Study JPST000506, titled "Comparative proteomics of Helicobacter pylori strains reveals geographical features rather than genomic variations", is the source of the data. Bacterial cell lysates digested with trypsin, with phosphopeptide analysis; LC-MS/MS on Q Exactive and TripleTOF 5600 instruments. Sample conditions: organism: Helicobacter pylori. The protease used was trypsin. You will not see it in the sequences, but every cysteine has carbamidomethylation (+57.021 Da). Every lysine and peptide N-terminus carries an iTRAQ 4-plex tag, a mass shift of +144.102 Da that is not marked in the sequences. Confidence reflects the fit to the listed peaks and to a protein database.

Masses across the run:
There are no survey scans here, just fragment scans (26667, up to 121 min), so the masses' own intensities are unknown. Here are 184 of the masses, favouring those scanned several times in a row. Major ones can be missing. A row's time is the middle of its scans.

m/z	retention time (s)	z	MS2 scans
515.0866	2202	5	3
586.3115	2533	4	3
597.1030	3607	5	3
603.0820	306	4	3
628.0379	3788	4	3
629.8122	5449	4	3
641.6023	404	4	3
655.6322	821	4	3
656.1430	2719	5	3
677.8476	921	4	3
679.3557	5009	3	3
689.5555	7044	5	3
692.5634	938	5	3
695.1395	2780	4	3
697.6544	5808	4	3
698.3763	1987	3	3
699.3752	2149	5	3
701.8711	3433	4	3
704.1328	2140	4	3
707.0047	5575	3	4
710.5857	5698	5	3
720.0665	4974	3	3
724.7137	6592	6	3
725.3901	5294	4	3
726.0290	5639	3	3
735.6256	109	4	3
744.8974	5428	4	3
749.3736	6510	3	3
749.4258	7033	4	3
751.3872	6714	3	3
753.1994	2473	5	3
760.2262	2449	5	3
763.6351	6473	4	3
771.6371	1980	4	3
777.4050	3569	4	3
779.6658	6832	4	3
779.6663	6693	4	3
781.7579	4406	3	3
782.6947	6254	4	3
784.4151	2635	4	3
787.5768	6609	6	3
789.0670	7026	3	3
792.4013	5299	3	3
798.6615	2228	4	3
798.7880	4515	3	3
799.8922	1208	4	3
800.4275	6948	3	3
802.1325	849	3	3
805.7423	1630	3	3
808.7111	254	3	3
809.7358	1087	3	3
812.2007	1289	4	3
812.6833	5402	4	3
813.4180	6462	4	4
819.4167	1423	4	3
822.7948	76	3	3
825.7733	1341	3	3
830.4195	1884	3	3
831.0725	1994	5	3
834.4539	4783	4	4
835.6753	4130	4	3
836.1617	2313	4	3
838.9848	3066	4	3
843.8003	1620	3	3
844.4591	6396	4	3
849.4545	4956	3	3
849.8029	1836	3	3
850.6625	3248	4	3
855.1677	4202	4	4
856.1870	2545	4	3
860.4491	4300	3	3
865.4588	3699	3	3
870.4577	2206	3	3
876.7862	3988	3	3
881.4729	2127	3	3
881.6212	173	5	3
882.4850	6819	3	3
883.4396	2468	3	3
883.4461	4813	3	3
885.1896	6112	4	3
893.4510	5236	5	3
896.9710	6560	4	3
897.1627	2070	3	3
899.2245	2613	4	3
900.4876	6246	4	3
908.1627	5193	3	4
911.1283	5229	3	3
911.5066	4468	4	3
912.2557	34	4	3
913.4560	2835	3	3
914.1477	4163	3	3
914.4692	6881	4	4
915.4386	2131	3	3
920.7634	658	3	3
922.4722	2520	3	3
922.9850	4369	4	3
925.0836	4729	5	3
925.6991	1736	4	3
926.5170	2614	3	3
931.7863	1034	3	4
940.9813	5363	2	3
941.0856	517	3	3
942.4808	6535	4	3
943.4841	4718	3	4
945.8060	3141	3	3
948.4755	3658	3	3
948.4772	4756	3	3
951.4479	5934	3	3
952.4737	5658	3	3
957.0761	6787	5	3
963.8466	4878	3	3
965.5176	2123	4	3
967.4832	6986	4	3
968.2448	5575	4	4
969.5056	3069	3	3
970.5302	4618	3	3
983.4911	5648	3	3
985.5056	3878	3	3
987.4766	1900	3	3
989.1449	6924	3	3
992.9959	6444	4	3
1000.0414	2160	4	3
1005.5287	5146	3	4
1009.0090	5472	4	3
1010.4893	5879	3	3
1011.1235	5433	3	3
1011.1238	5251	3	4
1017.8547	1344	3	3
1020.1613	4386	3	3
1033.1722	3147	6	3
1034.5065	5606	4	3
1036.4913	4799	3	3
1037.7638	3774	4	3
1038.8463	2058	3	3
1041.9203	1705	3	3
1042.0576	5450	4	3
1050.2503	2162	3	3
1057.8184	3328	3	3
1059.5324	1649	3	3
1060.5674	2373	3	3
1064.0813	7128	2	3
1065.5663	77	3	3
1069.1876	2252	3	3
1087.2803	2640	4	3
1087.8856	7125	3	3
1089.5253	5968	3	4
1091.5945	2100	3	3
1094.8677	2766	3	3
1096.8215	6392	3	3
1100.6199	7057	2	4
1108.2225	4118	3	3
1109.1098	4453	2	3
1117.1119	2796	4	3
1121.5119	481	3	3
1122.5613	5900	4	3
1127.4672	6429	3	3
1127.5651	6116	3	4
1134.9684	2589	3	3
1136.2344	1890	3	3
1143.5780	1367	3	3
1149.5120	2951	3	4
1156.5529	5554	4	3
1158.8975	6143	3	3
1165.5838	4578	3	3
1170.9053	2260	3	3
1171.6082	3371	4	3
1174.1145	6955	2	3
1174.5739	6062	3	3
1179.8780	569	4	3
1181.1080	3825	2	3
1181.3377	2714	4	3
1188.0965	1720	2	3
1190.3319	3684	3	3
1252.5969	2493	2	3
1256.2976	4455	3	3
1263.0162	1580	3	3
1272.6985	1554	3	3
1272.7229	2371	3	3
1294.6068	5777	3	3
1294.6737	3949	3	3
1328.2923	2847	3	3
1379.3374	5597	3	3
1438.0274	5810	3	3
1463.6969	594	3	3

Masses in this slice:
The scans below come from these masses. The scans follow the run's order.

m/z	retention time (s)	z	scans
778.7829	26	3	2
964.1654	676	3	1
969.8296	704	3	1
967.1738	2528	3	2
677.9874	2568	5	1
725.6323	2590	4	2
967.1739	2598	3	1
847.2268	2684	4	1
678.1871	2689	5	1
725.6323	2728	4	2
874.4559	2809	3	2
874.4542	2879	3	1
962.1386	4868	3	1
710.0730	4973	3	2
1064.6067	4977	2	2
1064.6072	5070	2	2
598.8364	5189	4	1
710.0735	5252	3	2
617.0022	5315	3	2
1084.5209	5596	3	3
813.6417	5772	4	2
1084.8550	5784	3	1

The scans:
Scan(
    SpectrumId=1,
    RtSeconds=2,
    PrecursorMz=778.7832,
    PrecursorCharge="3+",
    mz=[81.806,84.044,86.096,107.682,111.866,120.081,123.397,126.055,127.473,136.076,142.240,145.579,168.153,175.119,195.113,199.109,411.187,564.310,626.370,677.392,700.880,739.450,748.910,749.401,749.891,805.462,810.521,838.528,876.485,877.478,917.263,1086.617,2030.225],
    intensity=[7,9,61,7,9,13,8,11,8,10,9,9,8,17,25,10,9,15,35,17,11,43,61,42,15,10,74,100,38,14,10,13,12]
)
Top candidate: RPVELVPPESPLAQLFLER
Assignment confidence: very high, 99%
Not ruled out: none in contention
Fragment assignments: 175.119 [y1] | 564.310 [y4] | 677.392 [y5] | 805.462 [y6] | 876.485 [y7] | 1086.617 [y9] | 748.910 [y13²⁺] | 626.370 [b4] | 739.450 [b5] | 838.528 [b6] | 810.521 [a6] | 195.113 [int PP] | 411.187 [int PPES] | 84.044 [Imm-E-H2O] | 86.096 [Imm-L/I] | 120.081 [Imm-F]

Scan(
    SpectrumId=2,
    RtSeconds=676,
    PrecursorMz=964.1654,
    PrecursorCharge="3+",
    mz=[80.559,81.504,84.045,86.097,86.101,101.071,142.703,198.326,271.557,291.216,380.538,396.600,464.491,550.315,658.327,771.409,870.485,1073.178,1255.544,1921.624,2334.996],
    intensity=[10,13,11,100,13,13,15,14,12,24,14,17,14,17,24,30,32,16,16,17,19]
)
Top candidate: AEGQQLVNQAMGGILQDSINEMGAK
Assignment confidence: low, 60%
Not ruled out: none in contention
Fragment assignments: 291.216 [y1] | 550.315 [y4] | 658.327 [b5] | 771.409 [b6] | 870.485 [b7] | 84.045 [Imm-E-H2O] | 86.097 [Imm-L/I] | 101.071 [Imm-Q]

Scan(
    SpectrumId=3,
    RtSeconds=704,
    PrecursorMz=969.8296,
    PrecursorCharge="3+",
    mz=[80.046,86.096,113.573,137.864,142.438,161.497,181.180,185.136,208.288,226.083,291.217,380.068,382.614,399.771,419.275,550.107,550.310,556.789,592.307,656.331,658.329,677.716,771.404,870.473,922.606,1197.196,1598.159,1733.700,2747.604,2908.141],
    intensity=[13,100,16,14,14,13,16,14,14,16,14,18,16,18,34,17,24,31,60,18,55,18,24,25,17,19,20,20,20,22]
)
Top candidate: AEGQQLVNQAM[Oxidation]GGILQDSINEMGAK at M+1
Assignment confidence: high, 85%
Not ruled out: none in contention
Fragment assignments: 291.217 [y1] | 419.275 [y3] | 550.310 [y4] | 658.329 [b5] | 771.404 [b6] | 870.473 [b7] | 86.096 [Imm-L/I]

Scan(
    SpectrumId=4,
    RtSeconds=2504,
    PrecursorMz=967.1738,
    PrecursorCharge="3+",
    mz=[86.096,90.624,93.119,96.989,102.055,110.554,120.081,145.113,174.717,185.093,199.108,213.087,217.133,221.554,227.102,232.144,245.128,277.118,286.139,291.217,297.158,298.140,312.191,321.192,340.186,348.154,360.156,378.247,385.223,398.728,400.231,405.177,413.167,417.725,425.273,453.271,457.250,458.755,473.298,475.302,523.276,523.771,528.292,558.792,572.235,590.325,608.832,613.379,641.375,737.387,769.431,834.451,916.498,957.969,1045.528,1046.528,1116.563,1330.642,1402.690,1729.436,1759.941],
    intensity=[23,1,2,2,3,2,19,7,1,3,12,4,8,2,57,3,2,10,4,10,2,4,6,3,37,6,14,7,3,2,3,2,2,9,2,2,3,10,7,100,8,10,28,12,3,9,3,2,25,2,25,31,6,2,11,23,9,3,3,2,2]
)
Top candidate: SPAGAIQFEAVDAPEIIPDPFDPSK
Assignment confidence: very high, 99%
Not ruled out: none in contention
Fragment assignments: 291.217 [y1] | 378.247 [y2] | 475.302 [y3] | 590.325 [y4] | 737.387 [y5] | 834.451 [y6] | 417.725 [y6²⁺] | 1046.528 [y8] | 523.771 [y8²⁺] | 232.144 [b1] | 400.231 [b3] | 457.250 [b4] | 528.292 [b5] | 641.375 [b6] | 769.431 [b7] | 916.498 [b8] | 1045.528 [b9] | 1116.563 [b10] | 613.379 [a6] | 185.093 [int PS] | 199.108 [int PE-CO] | 213.087 [int PD] | 217.133 [int PF-CO] | 227.102 [int PE] | 245.128 [int PF] | 277.118 [int FE] | 286.139 [int AVD] | 297.158 [int PAGA] | 298.140 [int APE] | 340.186 [int PEI] | 348.154 [int FEA] | 360.156 [int DPF] | 405.177 [int QFE] | 413.167 [int DAPE] | 453.271 [int PEII] | 572.235 [int PDPFD] | 86.096 [Imm-L/I] | 102.055 [Imm-E] | 120.081 [Imm-F]

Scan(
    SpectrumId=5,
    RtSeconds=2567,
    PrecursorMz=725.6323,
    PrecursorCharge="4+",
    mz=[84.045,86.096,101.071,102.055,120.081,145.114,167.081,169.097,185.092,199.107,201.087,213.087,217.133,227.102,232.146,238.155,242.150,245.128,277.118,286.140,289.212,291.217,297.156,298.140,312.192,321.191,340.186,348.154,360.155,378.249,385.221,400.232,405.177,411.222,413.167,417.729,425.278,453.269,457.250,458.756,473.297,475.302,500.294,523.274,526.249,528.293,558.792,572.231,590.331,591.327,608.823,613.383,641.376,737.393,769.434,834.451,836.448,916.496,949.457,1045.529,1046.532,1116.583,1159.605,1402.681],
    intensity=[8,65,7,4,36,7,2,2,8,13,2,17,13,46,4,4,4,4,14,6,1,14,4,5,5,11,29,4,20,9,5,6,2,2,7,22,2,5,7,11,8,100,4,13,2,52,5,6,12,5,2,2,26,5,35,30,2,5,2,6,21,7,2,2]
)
Same neutral mass as scan 4, in a different charge state. Shared peaks include scan 4's y1, y2, y3, y4, y5, y6, y6²⁺ and y8.
Top candidate: SPAGAIQFEAVDAPEIIPDPFDPSK
Assignment confidence: very high, 99%
Not ruled out: none in contention
Fragment assignments: 291.217 [y1] | 378.249 [y2] | 475.302 [y3] | 238.155 [y3²⁺] | 590.331 [y4] | 737.393 [y5] | 834.451 [y6] | 417.729 [y6²⁺] | 949.457 [y7] | 1046.532 [y8] | 1159.605 [y9] | 232.146 [b1] | 400.232 [b3] | 457.250 [b4] | 528.293 [b5] | 641.376 [b6] | 769.434 [b7] | 916.496 [b8] | 1045.529 [b9] | 1116.583 [b10] | 500.294 [a5] | 613.383 [a6] | 167.081 [int PS-H2O] | 169.097 [int PA] | 185.092 [int PS] | 199.107 [int PE-CO] | 201.087 [int EA] | 213.087 [int PD] | 217.133 [int PF-CO] | 227.102 [int PE] | 242.150 [int IQ] | 245.128 [int PF] | 277.118 [int FE] | 286.140 [int AVD] | 297.156 [int PAGA] | 298.140 [int APE] | 340.186 [int PEI] | 348.154 [int FEA] | 360.155 [int DPF] | 405.177 [int QFE] | 411.222 [int APEI] | 413.167 [int DAPE] | 453.269 [int PEII] | 84.045 [Imm-E-H2O] | 86.096 [Imm-L/I] | 101.071 [Imm-Q] | 102.055 [Imm-E] | 120.081 [Imm-F]

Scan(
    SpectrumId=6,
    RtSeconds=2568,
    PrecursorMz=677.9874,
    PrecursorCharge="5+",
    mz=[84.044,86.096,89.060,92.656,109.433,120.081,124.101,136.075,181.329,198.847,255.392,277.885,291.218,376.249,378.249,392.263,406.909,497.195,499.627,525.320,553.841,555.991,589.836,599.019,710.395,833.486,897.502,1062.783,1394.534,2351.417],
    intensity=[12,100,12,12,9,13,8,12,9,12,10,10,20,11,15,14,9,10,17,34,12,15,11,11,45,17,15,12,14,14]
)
Top candidate: LANKPGVHIYNLGAGVGNSVLDVVNAFSK
Assignment confidence: low, 60%
Not ruled out: none in contention
Fragment assignments: 291.218 [y1] | 378.249 [y2] | 525.320 [y3] | 710.395 [y5] | 833.486 [b13²⁺] | 555.991 [b13³⁺] | 897.502 [b15²⁺] | 86.096 [Imm-L/I] | 120.081 [Imm-F] | 136.075 [Imm-Y]

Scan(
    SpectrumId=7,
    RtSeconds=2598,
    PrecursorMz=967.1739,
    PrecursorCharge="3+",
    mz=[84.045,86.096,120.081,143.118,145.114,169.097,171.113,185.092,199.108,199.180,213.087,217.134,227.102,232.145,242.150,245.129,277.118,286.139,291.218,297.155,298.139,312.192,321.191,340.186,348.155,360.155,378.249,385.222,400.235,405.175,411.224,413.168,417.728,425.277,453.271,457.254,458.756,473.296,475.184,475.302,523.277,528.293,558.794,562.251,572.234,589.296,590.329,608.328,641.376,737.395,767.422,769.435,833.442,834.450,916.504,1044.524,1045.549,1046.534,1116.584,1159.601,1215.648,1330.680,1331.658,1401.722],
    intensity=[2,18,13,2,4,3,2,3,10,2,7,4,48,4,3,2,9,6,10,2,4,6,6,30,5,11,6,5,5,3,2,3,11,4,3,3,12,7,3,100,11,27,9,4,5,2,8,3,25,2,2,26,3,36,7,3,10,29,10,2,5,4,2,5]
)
Same neutral mass as scan 5, in a different charge state. Shared peaks include scan 5's y1, y2, y3, y4, y5, y6, y6²⁺ and y8.
Top candidate: SPAGAIQFEAVDAPEIIPDPFDPSK
Assignment confidence: very high, 99%
Not ruled out: none in contention
Fragment assignments: 291.218 [y1] | 378.249 [y2] | 475.302 [y3] | 590.329 [y4] | 737.395 [y5] | 834.450 [y6] | 417.728 [y6²⁺] | 1046.534 [y8] | 232.145 [b1] | 400.235 [b3] | 457.254 [b4] | 528.293 [b5] | 641.376 [b6] | 769.435 [b7] | 916.504 [b8] | 1045.549 [b9] | 1116.584 [b10] | 1215.648 [b11] | 1330.680 [b12] | 1401.722 [b13] | 143.118 [int AV-CO] | 169.097 [int PA] | 171.113 [int AV] | 185.092 [int PS] | 199.108 [int PE-CO] | 213.087 [int PD] | 217.134 [int PF-CO] | 227.102 [int PE] | 242.150 [int IQ] | 245.129 [int PF] | 277.118 [int FE] | 286.139 [int AVD] | 297.155 [int PAGA] | 298.139 [int APE] | 340.186 [int PEI] | 348.155 [int FEA] | 360.155 [int DPF] | 405.175 [int QFE] | 411.224 [int APEI] | 413.168 [int DAPE] | 453.271 [int PEII] | 475.184 [int DPFD] | 572.234 [int PDPFD] | 84.045 [Imm-E-H2O] | 86.096 [Imm-L/I] | 120.081 [Imm-F]

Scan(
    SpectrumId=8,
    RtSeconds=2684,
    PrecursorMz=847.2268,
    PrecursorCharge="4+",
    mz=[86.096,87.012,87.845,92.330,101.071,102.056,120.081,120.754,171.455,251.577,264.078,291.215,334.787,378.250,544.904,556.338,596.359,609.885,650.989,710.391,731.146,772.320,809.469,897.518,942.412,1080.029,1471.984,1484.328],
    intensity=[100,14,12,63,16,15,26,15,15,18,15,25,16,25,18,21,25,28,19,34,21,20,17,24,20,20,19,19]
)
Top candidate: LANKPGVHIYNLGAGVGNSVLDVVNAFSK
Assignment confidence: high, 90%
Not ruled out: none in contention
Fragment assignments: 291.215 [y1] | 378.250 [y2] | 596.359 [y4] | 710.391 [y5] | 809.469 [y6] | 609.885 [b9²⁺] | 897.518 [b15²⁺] | 86.096 [Imm-L/I] | 120.081 [Imm-F]

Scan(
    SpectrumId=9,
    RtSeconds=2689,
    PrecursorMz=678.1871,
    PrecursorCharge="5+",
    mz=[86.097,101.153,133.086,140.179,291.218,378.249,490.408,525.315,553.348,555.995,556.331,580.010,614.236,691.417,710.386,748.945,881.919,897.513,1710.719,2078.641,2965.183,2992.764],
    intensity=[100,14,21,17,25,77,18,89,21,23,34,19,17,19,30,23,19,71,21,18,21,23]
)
Top candidate: LANKPGVHIYNLGAGVGNSVLDVVNAFSK at M+1
Assignment confidence: moderate, 80%
Not ruled out: LANKPGVHIYNLGAGVGN[Deamidated]SVLDVVNAFSK [very low, 5%]
Fragment assignments under the best match: 291.218 [y1] | 378.249 [y2] | 525.315 [y3] | 710.386 [y5] | 553.348 [b8²⁺] | 691.417 [b10²⁺] | 555.995 [b13³⁺] | 897.513 [b15²⁺] | 86.097 [Imm-L/I] | 556.331 [b13³⁺+i]

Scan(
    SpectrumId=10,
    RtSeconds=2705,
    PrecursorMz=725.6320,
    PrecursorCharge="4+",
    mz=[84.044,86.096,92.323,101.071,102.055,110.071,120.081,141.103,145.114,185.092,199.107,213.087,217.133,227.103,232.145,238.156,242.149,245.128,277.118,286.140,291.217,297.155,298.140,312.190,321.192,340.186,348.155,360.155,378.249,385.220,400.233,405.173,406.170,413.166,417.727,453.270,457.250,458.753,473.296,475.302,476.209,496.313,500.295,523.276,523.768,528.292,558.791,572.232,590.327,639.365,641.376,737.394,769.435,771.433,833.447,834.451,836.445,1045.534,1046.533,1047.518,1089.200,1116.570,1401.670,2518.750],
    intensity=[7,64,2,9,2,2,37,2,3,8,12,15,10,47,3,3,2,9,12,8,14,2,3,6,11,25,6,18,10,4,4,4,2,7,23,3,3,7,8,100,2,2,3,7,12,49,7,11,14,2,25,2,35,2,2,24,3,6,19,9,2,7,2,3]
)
Same neutral mass as scan 4, at another charge, but 3 min later. Recurring here: that scan's y2, y3, y4, y5, y6, y6²⁺, y8 and y8²⁺.
Top candidate: SPAGAIQFEAVDAPEIIPDPFDPSK
Assignment confidence: very high, 99%
Not ruled out: none in contention
Fragment assignments: 291.217 [y1] | 378.249 [y2] | 475.302 [y3] | 238.156 [y3²⁺] | 590.327 [y4] | 737.394 [y5] | 834.451 [y6] | 417.727 [y6²⁺] | 1046.533 [y8] | 523.768 [y8²⁺] | 232.145 [b1] | 400.233 [b3] | 457.250 [b4] | 528.292 [b5] | 641.376 [b6] | 769.435 [b7] | 1045.534 [b9] | 1116.570 [b10] | 500.295 [a5] | 185.092 [int PS] | 199.107 [int PE-CO] | 213.087 [int PD] | 217.133 [int PF-CO] | 227.103 [int PE] | 242.149 [int IQ] | 245.128 [int PF] | 277.118 [int FE] | 286.140 [int AVD] | 297.155 [int PAGA] | 298.140 [int APE] | 340.186 [int PEI] | 348.155 [int FEA] | 360.155 [int DPF] | 413.166 [int DAPE] | 453.270 [int PEII] | 84.044 [Imm-E-H2O] | 86.096 [Imm-L/I] | 101.071 [Imm-Q] | 102.055 [Imm-E] | 120.081 [Imm-F]

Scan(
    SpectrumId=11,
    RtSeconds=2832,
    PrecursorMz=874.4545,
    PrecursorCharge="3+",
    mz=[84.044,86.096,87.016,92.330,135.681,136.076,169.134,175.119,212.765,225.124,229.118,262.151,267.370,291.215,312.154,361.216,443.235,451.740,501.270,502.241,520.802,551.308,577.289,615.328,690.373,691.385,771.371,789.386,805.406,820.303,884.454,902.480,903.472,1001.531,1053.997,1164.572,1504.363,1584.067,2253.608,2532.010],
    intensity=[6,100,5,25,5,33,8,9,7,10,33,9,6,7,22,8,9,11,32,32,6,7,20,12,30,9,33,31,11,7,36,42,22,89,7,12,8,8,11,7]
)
Top candidate: QNDISSIVVELDYPVDISEVSR
Assignment confidence: very high, 99%
Not ruled out: none in contention
Fragment assignments: 175.119 [y1] | 262.151 [y2] | 361.216 [y3] | 577.289 [y5] | 690.373 [y6] | 805.406 [y7] | 501.270 [y9²⁺] | 1164.572 [y10] | 502.241 [b3] | 615.328 [b4] | 789.386 [b6] | 902.480 [b7] | 1001.531 [b8] | 771.371 [b6-H2O] | 884.454 [b7-H2O] | 229.118 [int DI] | 312.154 [int PVD] | 84.044 [Imm-E-H2O] | 86.096 [Imm-L/I] | 136.076 [Imm-Y]

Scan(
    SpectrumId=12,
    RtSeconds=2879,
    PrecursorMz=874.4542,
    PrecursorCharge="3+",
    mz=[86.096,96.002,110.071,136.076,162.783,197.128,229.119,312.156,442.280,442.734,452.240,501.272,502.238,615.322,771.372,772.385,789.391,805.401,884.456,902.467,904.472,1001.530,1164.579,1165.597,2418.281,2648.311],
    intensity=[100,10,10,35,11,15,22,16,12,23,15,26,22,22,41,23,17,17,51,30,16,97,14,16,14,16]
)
Same precursor as scan 11. Recurring here: that scan's b3, b4, b6, b7, b8, y7, y9²⁺ and y10.
Top candidate: QNDISSIVVELDYPVDISEVSR
Assignment confidence: high, 90%
Not ruled out: none in contention
Fragment assignments: 805.401 [y7] | 904.472 [y8] | 501.272 [y9²⁺] | 1164.579 [y10] | 502.238 [b3] | 615.322 [b4] | 789.391 [b6] | 902.467 [b7] | 1001.530 [b8] | 771.372 [b6-H2O] | 884.456 [b7-H2O] | 197.128 [int PV] | 229.119 [int DI] | 312.156 [int PVD] | 86.096 [Imm-L/I] | 136.076 [Imm-Y]

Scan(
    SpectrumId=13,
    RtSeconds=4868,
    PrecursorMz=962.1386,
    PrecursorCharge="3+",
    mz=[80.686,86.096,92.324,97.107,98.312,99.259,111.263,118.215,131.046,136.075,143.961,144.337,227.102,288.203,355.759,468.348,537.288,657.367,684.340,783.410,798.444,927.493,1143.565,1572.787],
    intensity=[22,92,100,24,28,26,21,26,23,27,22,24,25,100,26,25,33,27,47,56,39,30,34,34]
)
Top candidate: SAAASGWDFSSRWMDNPQQLNTLR at M+2
Assignment confidence: low, 50%
Not ruled out: none in contention
Fragment assignments: 288.203 [y2] | 684.340 [b12²⁺] | 86.096 [Imm-L/I]

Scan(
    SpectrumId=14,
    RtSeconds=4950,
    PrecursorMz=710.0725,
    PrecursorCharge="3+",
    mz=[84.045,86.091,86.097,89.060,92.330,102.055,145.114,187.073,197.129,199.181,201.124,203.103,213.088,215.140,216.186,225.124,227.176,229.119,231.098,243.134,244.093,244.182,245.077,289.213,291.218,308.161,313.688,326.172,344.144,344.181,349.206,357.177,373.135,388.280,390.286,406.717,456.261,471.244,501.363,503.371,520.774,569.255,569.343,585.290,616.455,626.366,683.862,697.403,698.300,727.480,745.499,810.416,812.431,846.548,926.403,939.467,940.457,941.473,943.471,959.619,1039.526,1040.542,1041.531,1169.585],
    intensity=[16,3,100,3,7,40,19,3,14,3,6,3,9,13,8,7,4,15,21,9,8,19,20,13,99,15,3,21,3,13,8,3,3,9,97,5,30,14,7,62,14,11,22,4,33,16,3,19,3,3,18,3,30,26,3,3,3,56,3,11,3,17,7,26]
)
Top candidate: VPDIGADEVEITEILVK
Assignment confidence: very high, 99%
Not ruled out: none in contention
Fragment assignments: 291.218 [y1] | 390.286 [y2] | 503.371 [y3] | 616.455 [y4] | 745.499 [y5] | 846.548 [y6] | 244.182 [b1] | 456.261 [b3] | 569.343 [b4] | 626.366 [b5] | 697.403 [b6] | 812.431 [b7] | 941.473 [b8] | 1040.542 [b9] | 1169.585 [b10] | 727.480 [y5-H2O] | 216.186 [a1] | 187.073 [int AD] | 197.129 [int IT-H2O] | 199.181 [int IL-CO] | 201.124 [int DI-CO] | 203.103 [int TE-CO] | 213.088 [int PD] | 215.140 [int IT] | 225.124 [int EI-H2O] | 227.176 [int IL] | 229.119 [int DI] | 231.098 [int TE] | 243.134 [int EI] | 244.093 [int GAD] | 245.077 [int DE] | 326.172 [int PDI] | 344.144 [int DEV] | 344.181 [int EIT] | 357.177 [int DIGA] | 373.135 [int GADE] | 471.244 [int EVEI] | 84.045 [Imm-E-H2O] | 86.097 [Imm-L/I] | 102.055 [Imm-E]

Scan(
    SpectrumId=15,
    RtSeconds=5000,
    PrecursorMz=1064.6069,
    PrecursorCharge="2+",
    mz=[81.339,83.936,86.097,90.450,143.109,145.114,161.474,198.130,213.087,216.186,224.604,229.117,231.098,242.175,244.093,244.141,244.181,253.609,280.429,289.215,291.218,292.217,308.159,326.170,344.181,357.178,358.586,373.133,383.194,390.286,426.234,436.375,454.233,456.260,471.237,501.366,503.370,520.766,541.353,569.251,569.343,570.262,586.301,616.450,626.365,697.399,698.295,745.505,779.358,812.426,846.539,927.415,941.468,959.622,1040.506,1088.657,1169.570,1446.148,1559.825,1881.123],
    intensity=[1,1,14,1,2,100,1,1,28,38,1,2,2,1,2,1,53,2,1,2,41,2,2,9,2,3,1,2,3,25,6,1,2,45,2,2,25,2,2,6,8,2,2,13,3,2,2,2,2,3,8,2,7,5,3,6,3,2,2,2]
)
The same neutral mass as scan 14, in a different charge state. The peaks in common include scan 14's b8, b10, y1, y2, y3, y4, y5 and y6.
Top candidate: VPDIGADEVEITEILVK
Assignment confidence: very high, 99%
Not ruled out: none in contention
Fragment assignments: 291.218 [y1] | 390.286 [y2] | 503.370 [y3] | 616.450 [y4] | 745.505 [y5] | 846.539 [y6] | 959.622 [y7] | 1088.657 [y8] | 244.181 [b1] | 456.260 [b3] | 569.343 [b4] | 626.365 [b5] | 697.399 [b6] | 812.426 [b7] | 941.468 [b8] | 1169.570 [b10] | 216.186 [a1] | 213.087 [int PD] | 229.117 [int DI] | 231.098 [int TE] | 244.093 [int GAD] | 326.170 [int PDI] | 344.181 [int EIT] | 357.178 [int DIGA] | 373.133 [int GADE] | 383.194 [int PDIG] | 454.233 [int PDIGA] | 86.097 [Imm-L/I]

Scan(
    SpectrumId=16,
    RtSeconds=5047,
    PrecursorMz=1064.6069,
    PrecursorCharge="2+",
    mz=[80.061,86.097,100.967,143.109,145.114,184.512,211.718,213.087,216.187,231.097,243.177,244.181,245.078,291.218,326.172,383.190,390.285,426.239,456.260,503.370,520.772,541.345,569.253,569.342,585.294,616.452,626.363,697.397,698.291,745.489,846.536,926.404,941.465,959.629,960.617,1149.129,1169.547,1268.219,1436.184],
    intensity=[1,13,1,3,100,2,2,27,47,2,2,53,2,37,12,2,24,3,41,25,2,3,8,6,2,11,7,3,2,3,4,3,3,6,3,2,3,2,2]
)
Same precursor as scan 15. Shared peaks include that scan's b8, y1, y2, y3, y4, y5, y6 and y7.
Top candidate: VPDIGADEVEITEILVK
Assignment confidence: very high, 99%
Not ruled out: none in contention
Fragment assignments: 291.218 [y1] | 390.285 [y2] | 503.370 [y3] | 616.452 [y4] | 745.489 [y5] | 846.536 [y6] | 959.629 [y7] | 244.181 [b1] | 456.260 [b3] | 569.342 [b4] | 626.363 [b5] | 697.397 [b6] | 941.465 [b8] | 216.187 [a1] | 541.345 [a4] | 213.087 [int PD] | 231.097 [int TE] | 245.078 [int DE] | 326.172 [int PDI] | 383.190 [int PDIG] | 86.097 [Imm-L/I]

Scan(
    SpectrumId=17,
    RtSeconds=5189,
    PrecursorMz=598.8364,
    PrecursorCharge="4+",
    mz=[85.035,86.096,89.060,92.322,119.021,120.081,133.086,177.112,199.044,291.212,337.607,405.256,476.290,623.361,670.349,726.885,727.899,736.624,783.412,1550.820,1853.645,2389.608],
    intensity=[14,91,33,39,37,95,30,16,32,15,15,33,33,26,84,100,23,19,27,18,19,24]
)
Top candidate: no peptide assigned

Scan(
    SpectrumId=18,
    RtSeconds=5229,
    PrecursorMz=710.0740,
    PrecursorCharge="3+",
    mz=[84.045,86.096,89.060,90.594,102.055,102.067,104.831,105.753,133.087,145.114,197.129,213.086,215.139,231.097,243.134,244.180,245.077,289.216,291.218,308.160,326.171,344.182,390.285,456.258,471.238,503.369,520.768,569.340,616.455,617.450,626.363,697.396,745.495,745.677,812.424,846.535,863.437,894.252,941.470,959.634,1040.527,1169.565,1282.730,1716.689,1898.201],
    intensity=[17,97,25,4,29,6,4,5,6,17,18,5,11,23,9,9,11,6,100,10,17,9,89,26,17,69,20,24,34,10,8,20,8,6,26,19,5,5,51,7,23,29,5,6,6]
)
The same neutral mass as scan 15, at another charge, but 4 min later. Shared peaks include scan 15's b10, y1, y2, y3, y4, y5, y6 and y7.
Top candidate: VPDIGADEVEITEILVK
Assignment confidence: very high, 99%
Not ruled out: none in contention
Fragment assignments: 291.218 [y1] | 390.285 [y2] | 503.369 [y3] | 616.455 [y4] | 745.495 [y5] | 846.535 [y6] | 959.634 [y7] | 244.180 [b1] | 456.258 [b3] | 569.340 [b4] | 626.363 [b5] | 697.396 [b6] | 812.424 [b7] | 941.470 [b8] | 1040.527 [b9] | 1169.565 [b10] | 197.129 [int IT-H2O] | 213.086 [int PD] | 215.139 [int IT] | 231.097 [int TE] | 243.134 [int EI] | 245.077 [int DE] | 326.171 [int PDI] | 344.182 [int EIT] | 84.045 [Imm-E-H2O] | 86.096 [Imm-L/I] | 102.055 [Imm-E]

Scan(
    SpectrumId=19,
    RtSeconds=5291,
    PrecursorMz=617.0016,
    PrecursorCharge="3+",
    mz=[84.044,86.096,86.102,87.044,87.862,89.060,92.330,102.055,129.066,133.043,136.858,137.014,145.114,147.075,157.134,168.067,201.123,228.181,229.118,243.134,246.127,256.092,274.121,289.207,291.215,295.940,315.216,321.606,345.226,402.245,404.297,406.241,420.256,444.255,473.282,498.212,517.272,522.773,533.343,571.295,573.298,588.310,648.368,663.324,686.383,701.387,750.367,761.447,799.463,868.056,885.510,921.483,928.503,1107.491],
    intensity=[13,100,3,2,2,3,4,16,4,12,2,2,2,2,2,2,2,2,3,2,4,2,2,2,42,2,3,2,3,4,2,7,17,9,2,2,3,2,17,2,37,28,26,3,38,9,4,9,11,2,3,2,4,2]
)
Top candidate: AVEELLECLDLEK
Assignment confidence: very high, 99%
Not ruled out: none in contention
Fragment assignments: 291.215 [y1] | 420.256 [y2] | 533.343 [y3] | 648.368 [y4] | 761.447 [y5] | 921.483 [y6] | 315.216 [b2] | 444.255 [b3] | 573.298 [b4] | 686.383 [b5] | 799.463 [b6] | 928.503 [b7] | 402.245 [y2-H2O] | 201.123 [int VE-CO] | 229.118 [int VE] | 243.134 [int EL] | 246.127 [int CL-CO] | 274.121 [int CL] | 84.044 [Imm-E-H2O] | 86.096 [Imm-L/I] | 102.055 [Imm-E] | 133.043 [Imm-C(cam)]

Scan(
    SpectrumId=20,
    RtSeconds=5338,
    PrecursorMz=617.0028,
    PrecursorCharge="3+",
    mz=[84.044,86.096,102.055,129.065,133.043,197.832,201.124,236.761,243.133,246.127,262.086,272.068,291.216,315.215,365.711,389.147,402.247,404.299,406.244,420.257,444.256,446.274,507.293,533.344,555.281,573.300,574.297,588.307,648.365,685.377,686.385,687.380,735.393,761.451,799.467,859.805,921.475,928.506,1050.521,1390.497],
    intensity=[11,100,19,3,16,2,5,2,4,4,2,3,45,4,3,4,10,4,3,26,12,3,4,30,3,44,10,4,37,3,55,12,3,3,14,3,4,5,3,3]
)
The same precursor as scan 19. Recurring here: scan 19's b6, b7, y1, y2, y3, y4, y5 and y6.
Top candidate: AVEELLECLDLEK
Assignment confidence: very high, 99%
Not ruled out: none in contention
Fragment assignments: 291.216 [y1] | 420.257 [y2] | 533.344 [y3] | 648.365 [y4] | 761.451 [y5] | 921.475 [y6] | 1050.521 [y7] | 315.215 [b2] | 444.256 [b3] | 573.300 [b4] | 686.385 [b5] | 799.467 [b6] | 928.506 [b7] | 402.247 [y2-H2O] | 555.281 [b4-H2O] | 243.133 [int EL] | 389.147 [int CLD] | 84.044 [Imm-E-H2O] | 86.096 [Imm-L/I] | 102.055 [Imm-E] | 133.043 [Imm-C(cam)]

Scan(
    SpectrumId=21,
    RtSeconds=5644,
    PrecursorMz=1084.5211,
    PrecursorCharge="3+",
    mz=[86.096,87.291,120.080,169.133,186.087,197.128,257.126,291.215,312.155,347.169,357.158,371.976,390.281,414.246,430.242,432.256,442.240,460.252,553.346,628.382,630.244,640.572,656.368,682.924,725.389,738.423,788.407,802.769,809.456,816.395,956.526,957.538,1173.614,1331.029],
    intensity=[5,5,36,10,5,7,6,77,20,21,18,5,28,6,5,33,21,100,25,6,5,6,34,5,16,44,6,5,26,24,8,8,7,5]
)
Top candidate: DSLPVCPVDASGCFTTEVTDFAGQYVK
Assignment confidence: high, 90%
Not ruled out: none in contention
Fragment assignments: 291.215 [y1] | 390.281 [y2] | 553.346 [y3] | 738.423 [y5] | 809.456 [y6] | 956.526 [y7] | 347.169 [b2] | 460.252 [b3] | 656.368 [b5] | 816.395 [b6] | 442.240 [b3-H2O] | 432.256 [a3] | 788.407 [a6] | 169.133 [int PV-CO] | 186.087 [int GQ] | 197.128 [int PV] | 312.155 [int PVD] | 357.158 [int PVC] | 86.096 [Imm-L/I] | 120.080 [Imm-F]

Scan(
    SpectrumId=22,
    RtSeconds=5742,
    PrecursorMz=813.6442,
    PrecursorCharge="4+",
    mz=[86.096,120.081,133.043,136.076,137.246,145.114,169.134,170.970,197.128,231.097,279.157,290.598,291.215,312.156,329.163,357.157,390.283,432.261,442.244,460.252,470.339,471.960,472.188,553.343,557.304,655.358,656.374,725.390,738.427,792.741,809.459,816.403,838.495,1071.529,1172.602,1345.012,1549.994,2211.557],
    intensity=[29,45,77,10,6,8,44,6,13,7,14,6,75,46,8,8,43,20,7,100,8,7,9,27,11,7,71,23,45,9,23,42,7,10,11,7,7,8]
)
The same neutral mass as scan 21, in a different charge state, but 2 min later. Shared peaks include that scan's b3, b5, b6, y1, y2, y3, y5 and y6.
Top candidate: DSLPVCPVDASGCFTTEVTDFAGQYVK
Assignment confidence: high, 90%
Not ruled out: none in contention
Fragment assignments: 291.215 [y1] | 390.283 [y2] | 553.343 [y3] | 738.427 [y5] | 809.459 [y6] | 1172.602 [y9] | 460.252 [b3] | 557.304 [b4] | 656.374 [b5] | 816.403 [b6] | 329.163 [b2-H2O] | 442.244 [b3-H2O] | 432.261 [a3] | 169.134 [int PV-CO] | 197.128 [int PV] | 231.097 [int TE] | 312.156 [int PVD] | 357.157 [int PVC] | 472.188 [int CPVD] | 86.096 [Imm-L/I] | 120.081 [Imm-F] | 133.043 [Imm-C(cam)] | 136.076 [Imm-Y]

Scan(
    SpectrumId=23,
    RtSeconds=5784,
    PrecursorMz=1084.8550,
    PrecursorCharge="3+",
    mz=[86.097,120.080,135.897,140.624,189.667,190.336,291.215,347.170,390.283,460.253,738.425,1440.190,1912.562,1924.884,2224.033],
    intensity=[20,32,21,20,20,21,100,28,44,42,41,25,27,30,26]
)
Top candidate: DSLPVCPVDASGCFTTEVTDFAGQYVK at M+1
Assignment confidence: low, 60%
Not ruled out: none in contention
Fragment assignments: 291.215 [y1] | 390.283 [y2] | 738.425 [y5] | 347.170 [b2] | 460.253 [b3] | 86.097 [Imm-L/I] | 120.080 [Imm-F]

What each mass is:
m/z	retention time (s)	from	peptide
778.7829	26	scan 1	RPVELVPPESPLAQLFLER
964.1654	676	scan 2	AEGQQLVNQAMGGILQDSINEMGAK (uncertain)
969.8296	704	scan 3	AEGQQLVNQAM[Oxidation]GGILQDSINEMGAK at M+1
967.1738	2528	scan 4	SPAGAIQFEAVDAPEIIPDPFDPSK
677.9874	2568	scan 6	LANKPGVHIYNLGAGVGNSVLDVVNAFSK (uncertain)
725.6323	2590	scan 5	SPAGAIQFEAVDAPEIIPDPFDPSK
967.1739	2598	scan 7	SPAGAIQFEAVDAPEIIPDPFDPSK
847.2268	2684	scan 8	LANKPGVHIYNLGAGVGNSVLDVVNAFSK
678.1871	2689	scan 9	LANKPGVHIYNLGAGVGNSVLDVVNAFSK at M+1 (uncertain)
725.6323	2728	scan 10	SPAGAIQFEAVDAPEIIPDPFDPSK
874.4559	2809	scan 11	QNDISSIVVELDYPVDISEVSR
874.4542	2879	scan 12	QNDISSIVVELDYPVDISEVSR
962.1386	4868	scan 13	SAAASGWDFSSRWMDNPQQLNTLR at M+2 (uncertain)
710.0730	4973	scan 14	VPDIGADEVEITEILVK
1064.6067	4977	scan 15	VPDIGADEVEITEILVK
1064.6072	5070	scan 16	VPDIGADEVEITEILVK
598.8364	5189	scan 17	unlabelled
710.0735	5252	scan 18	VPDIGADEVEITEILVK
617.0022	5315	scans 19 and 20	AVEELLECLDLEK
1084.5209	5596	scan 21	DSLPVCPVDASGCFTTEVTDFAGQYVK
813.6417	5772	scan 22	DSLPVCPVDASGCFTTEVTDFAGQYVK
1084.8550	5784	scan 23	DSLPVCPVDASGCFTTEVTDFAGQYVK at M+1 (uncertain)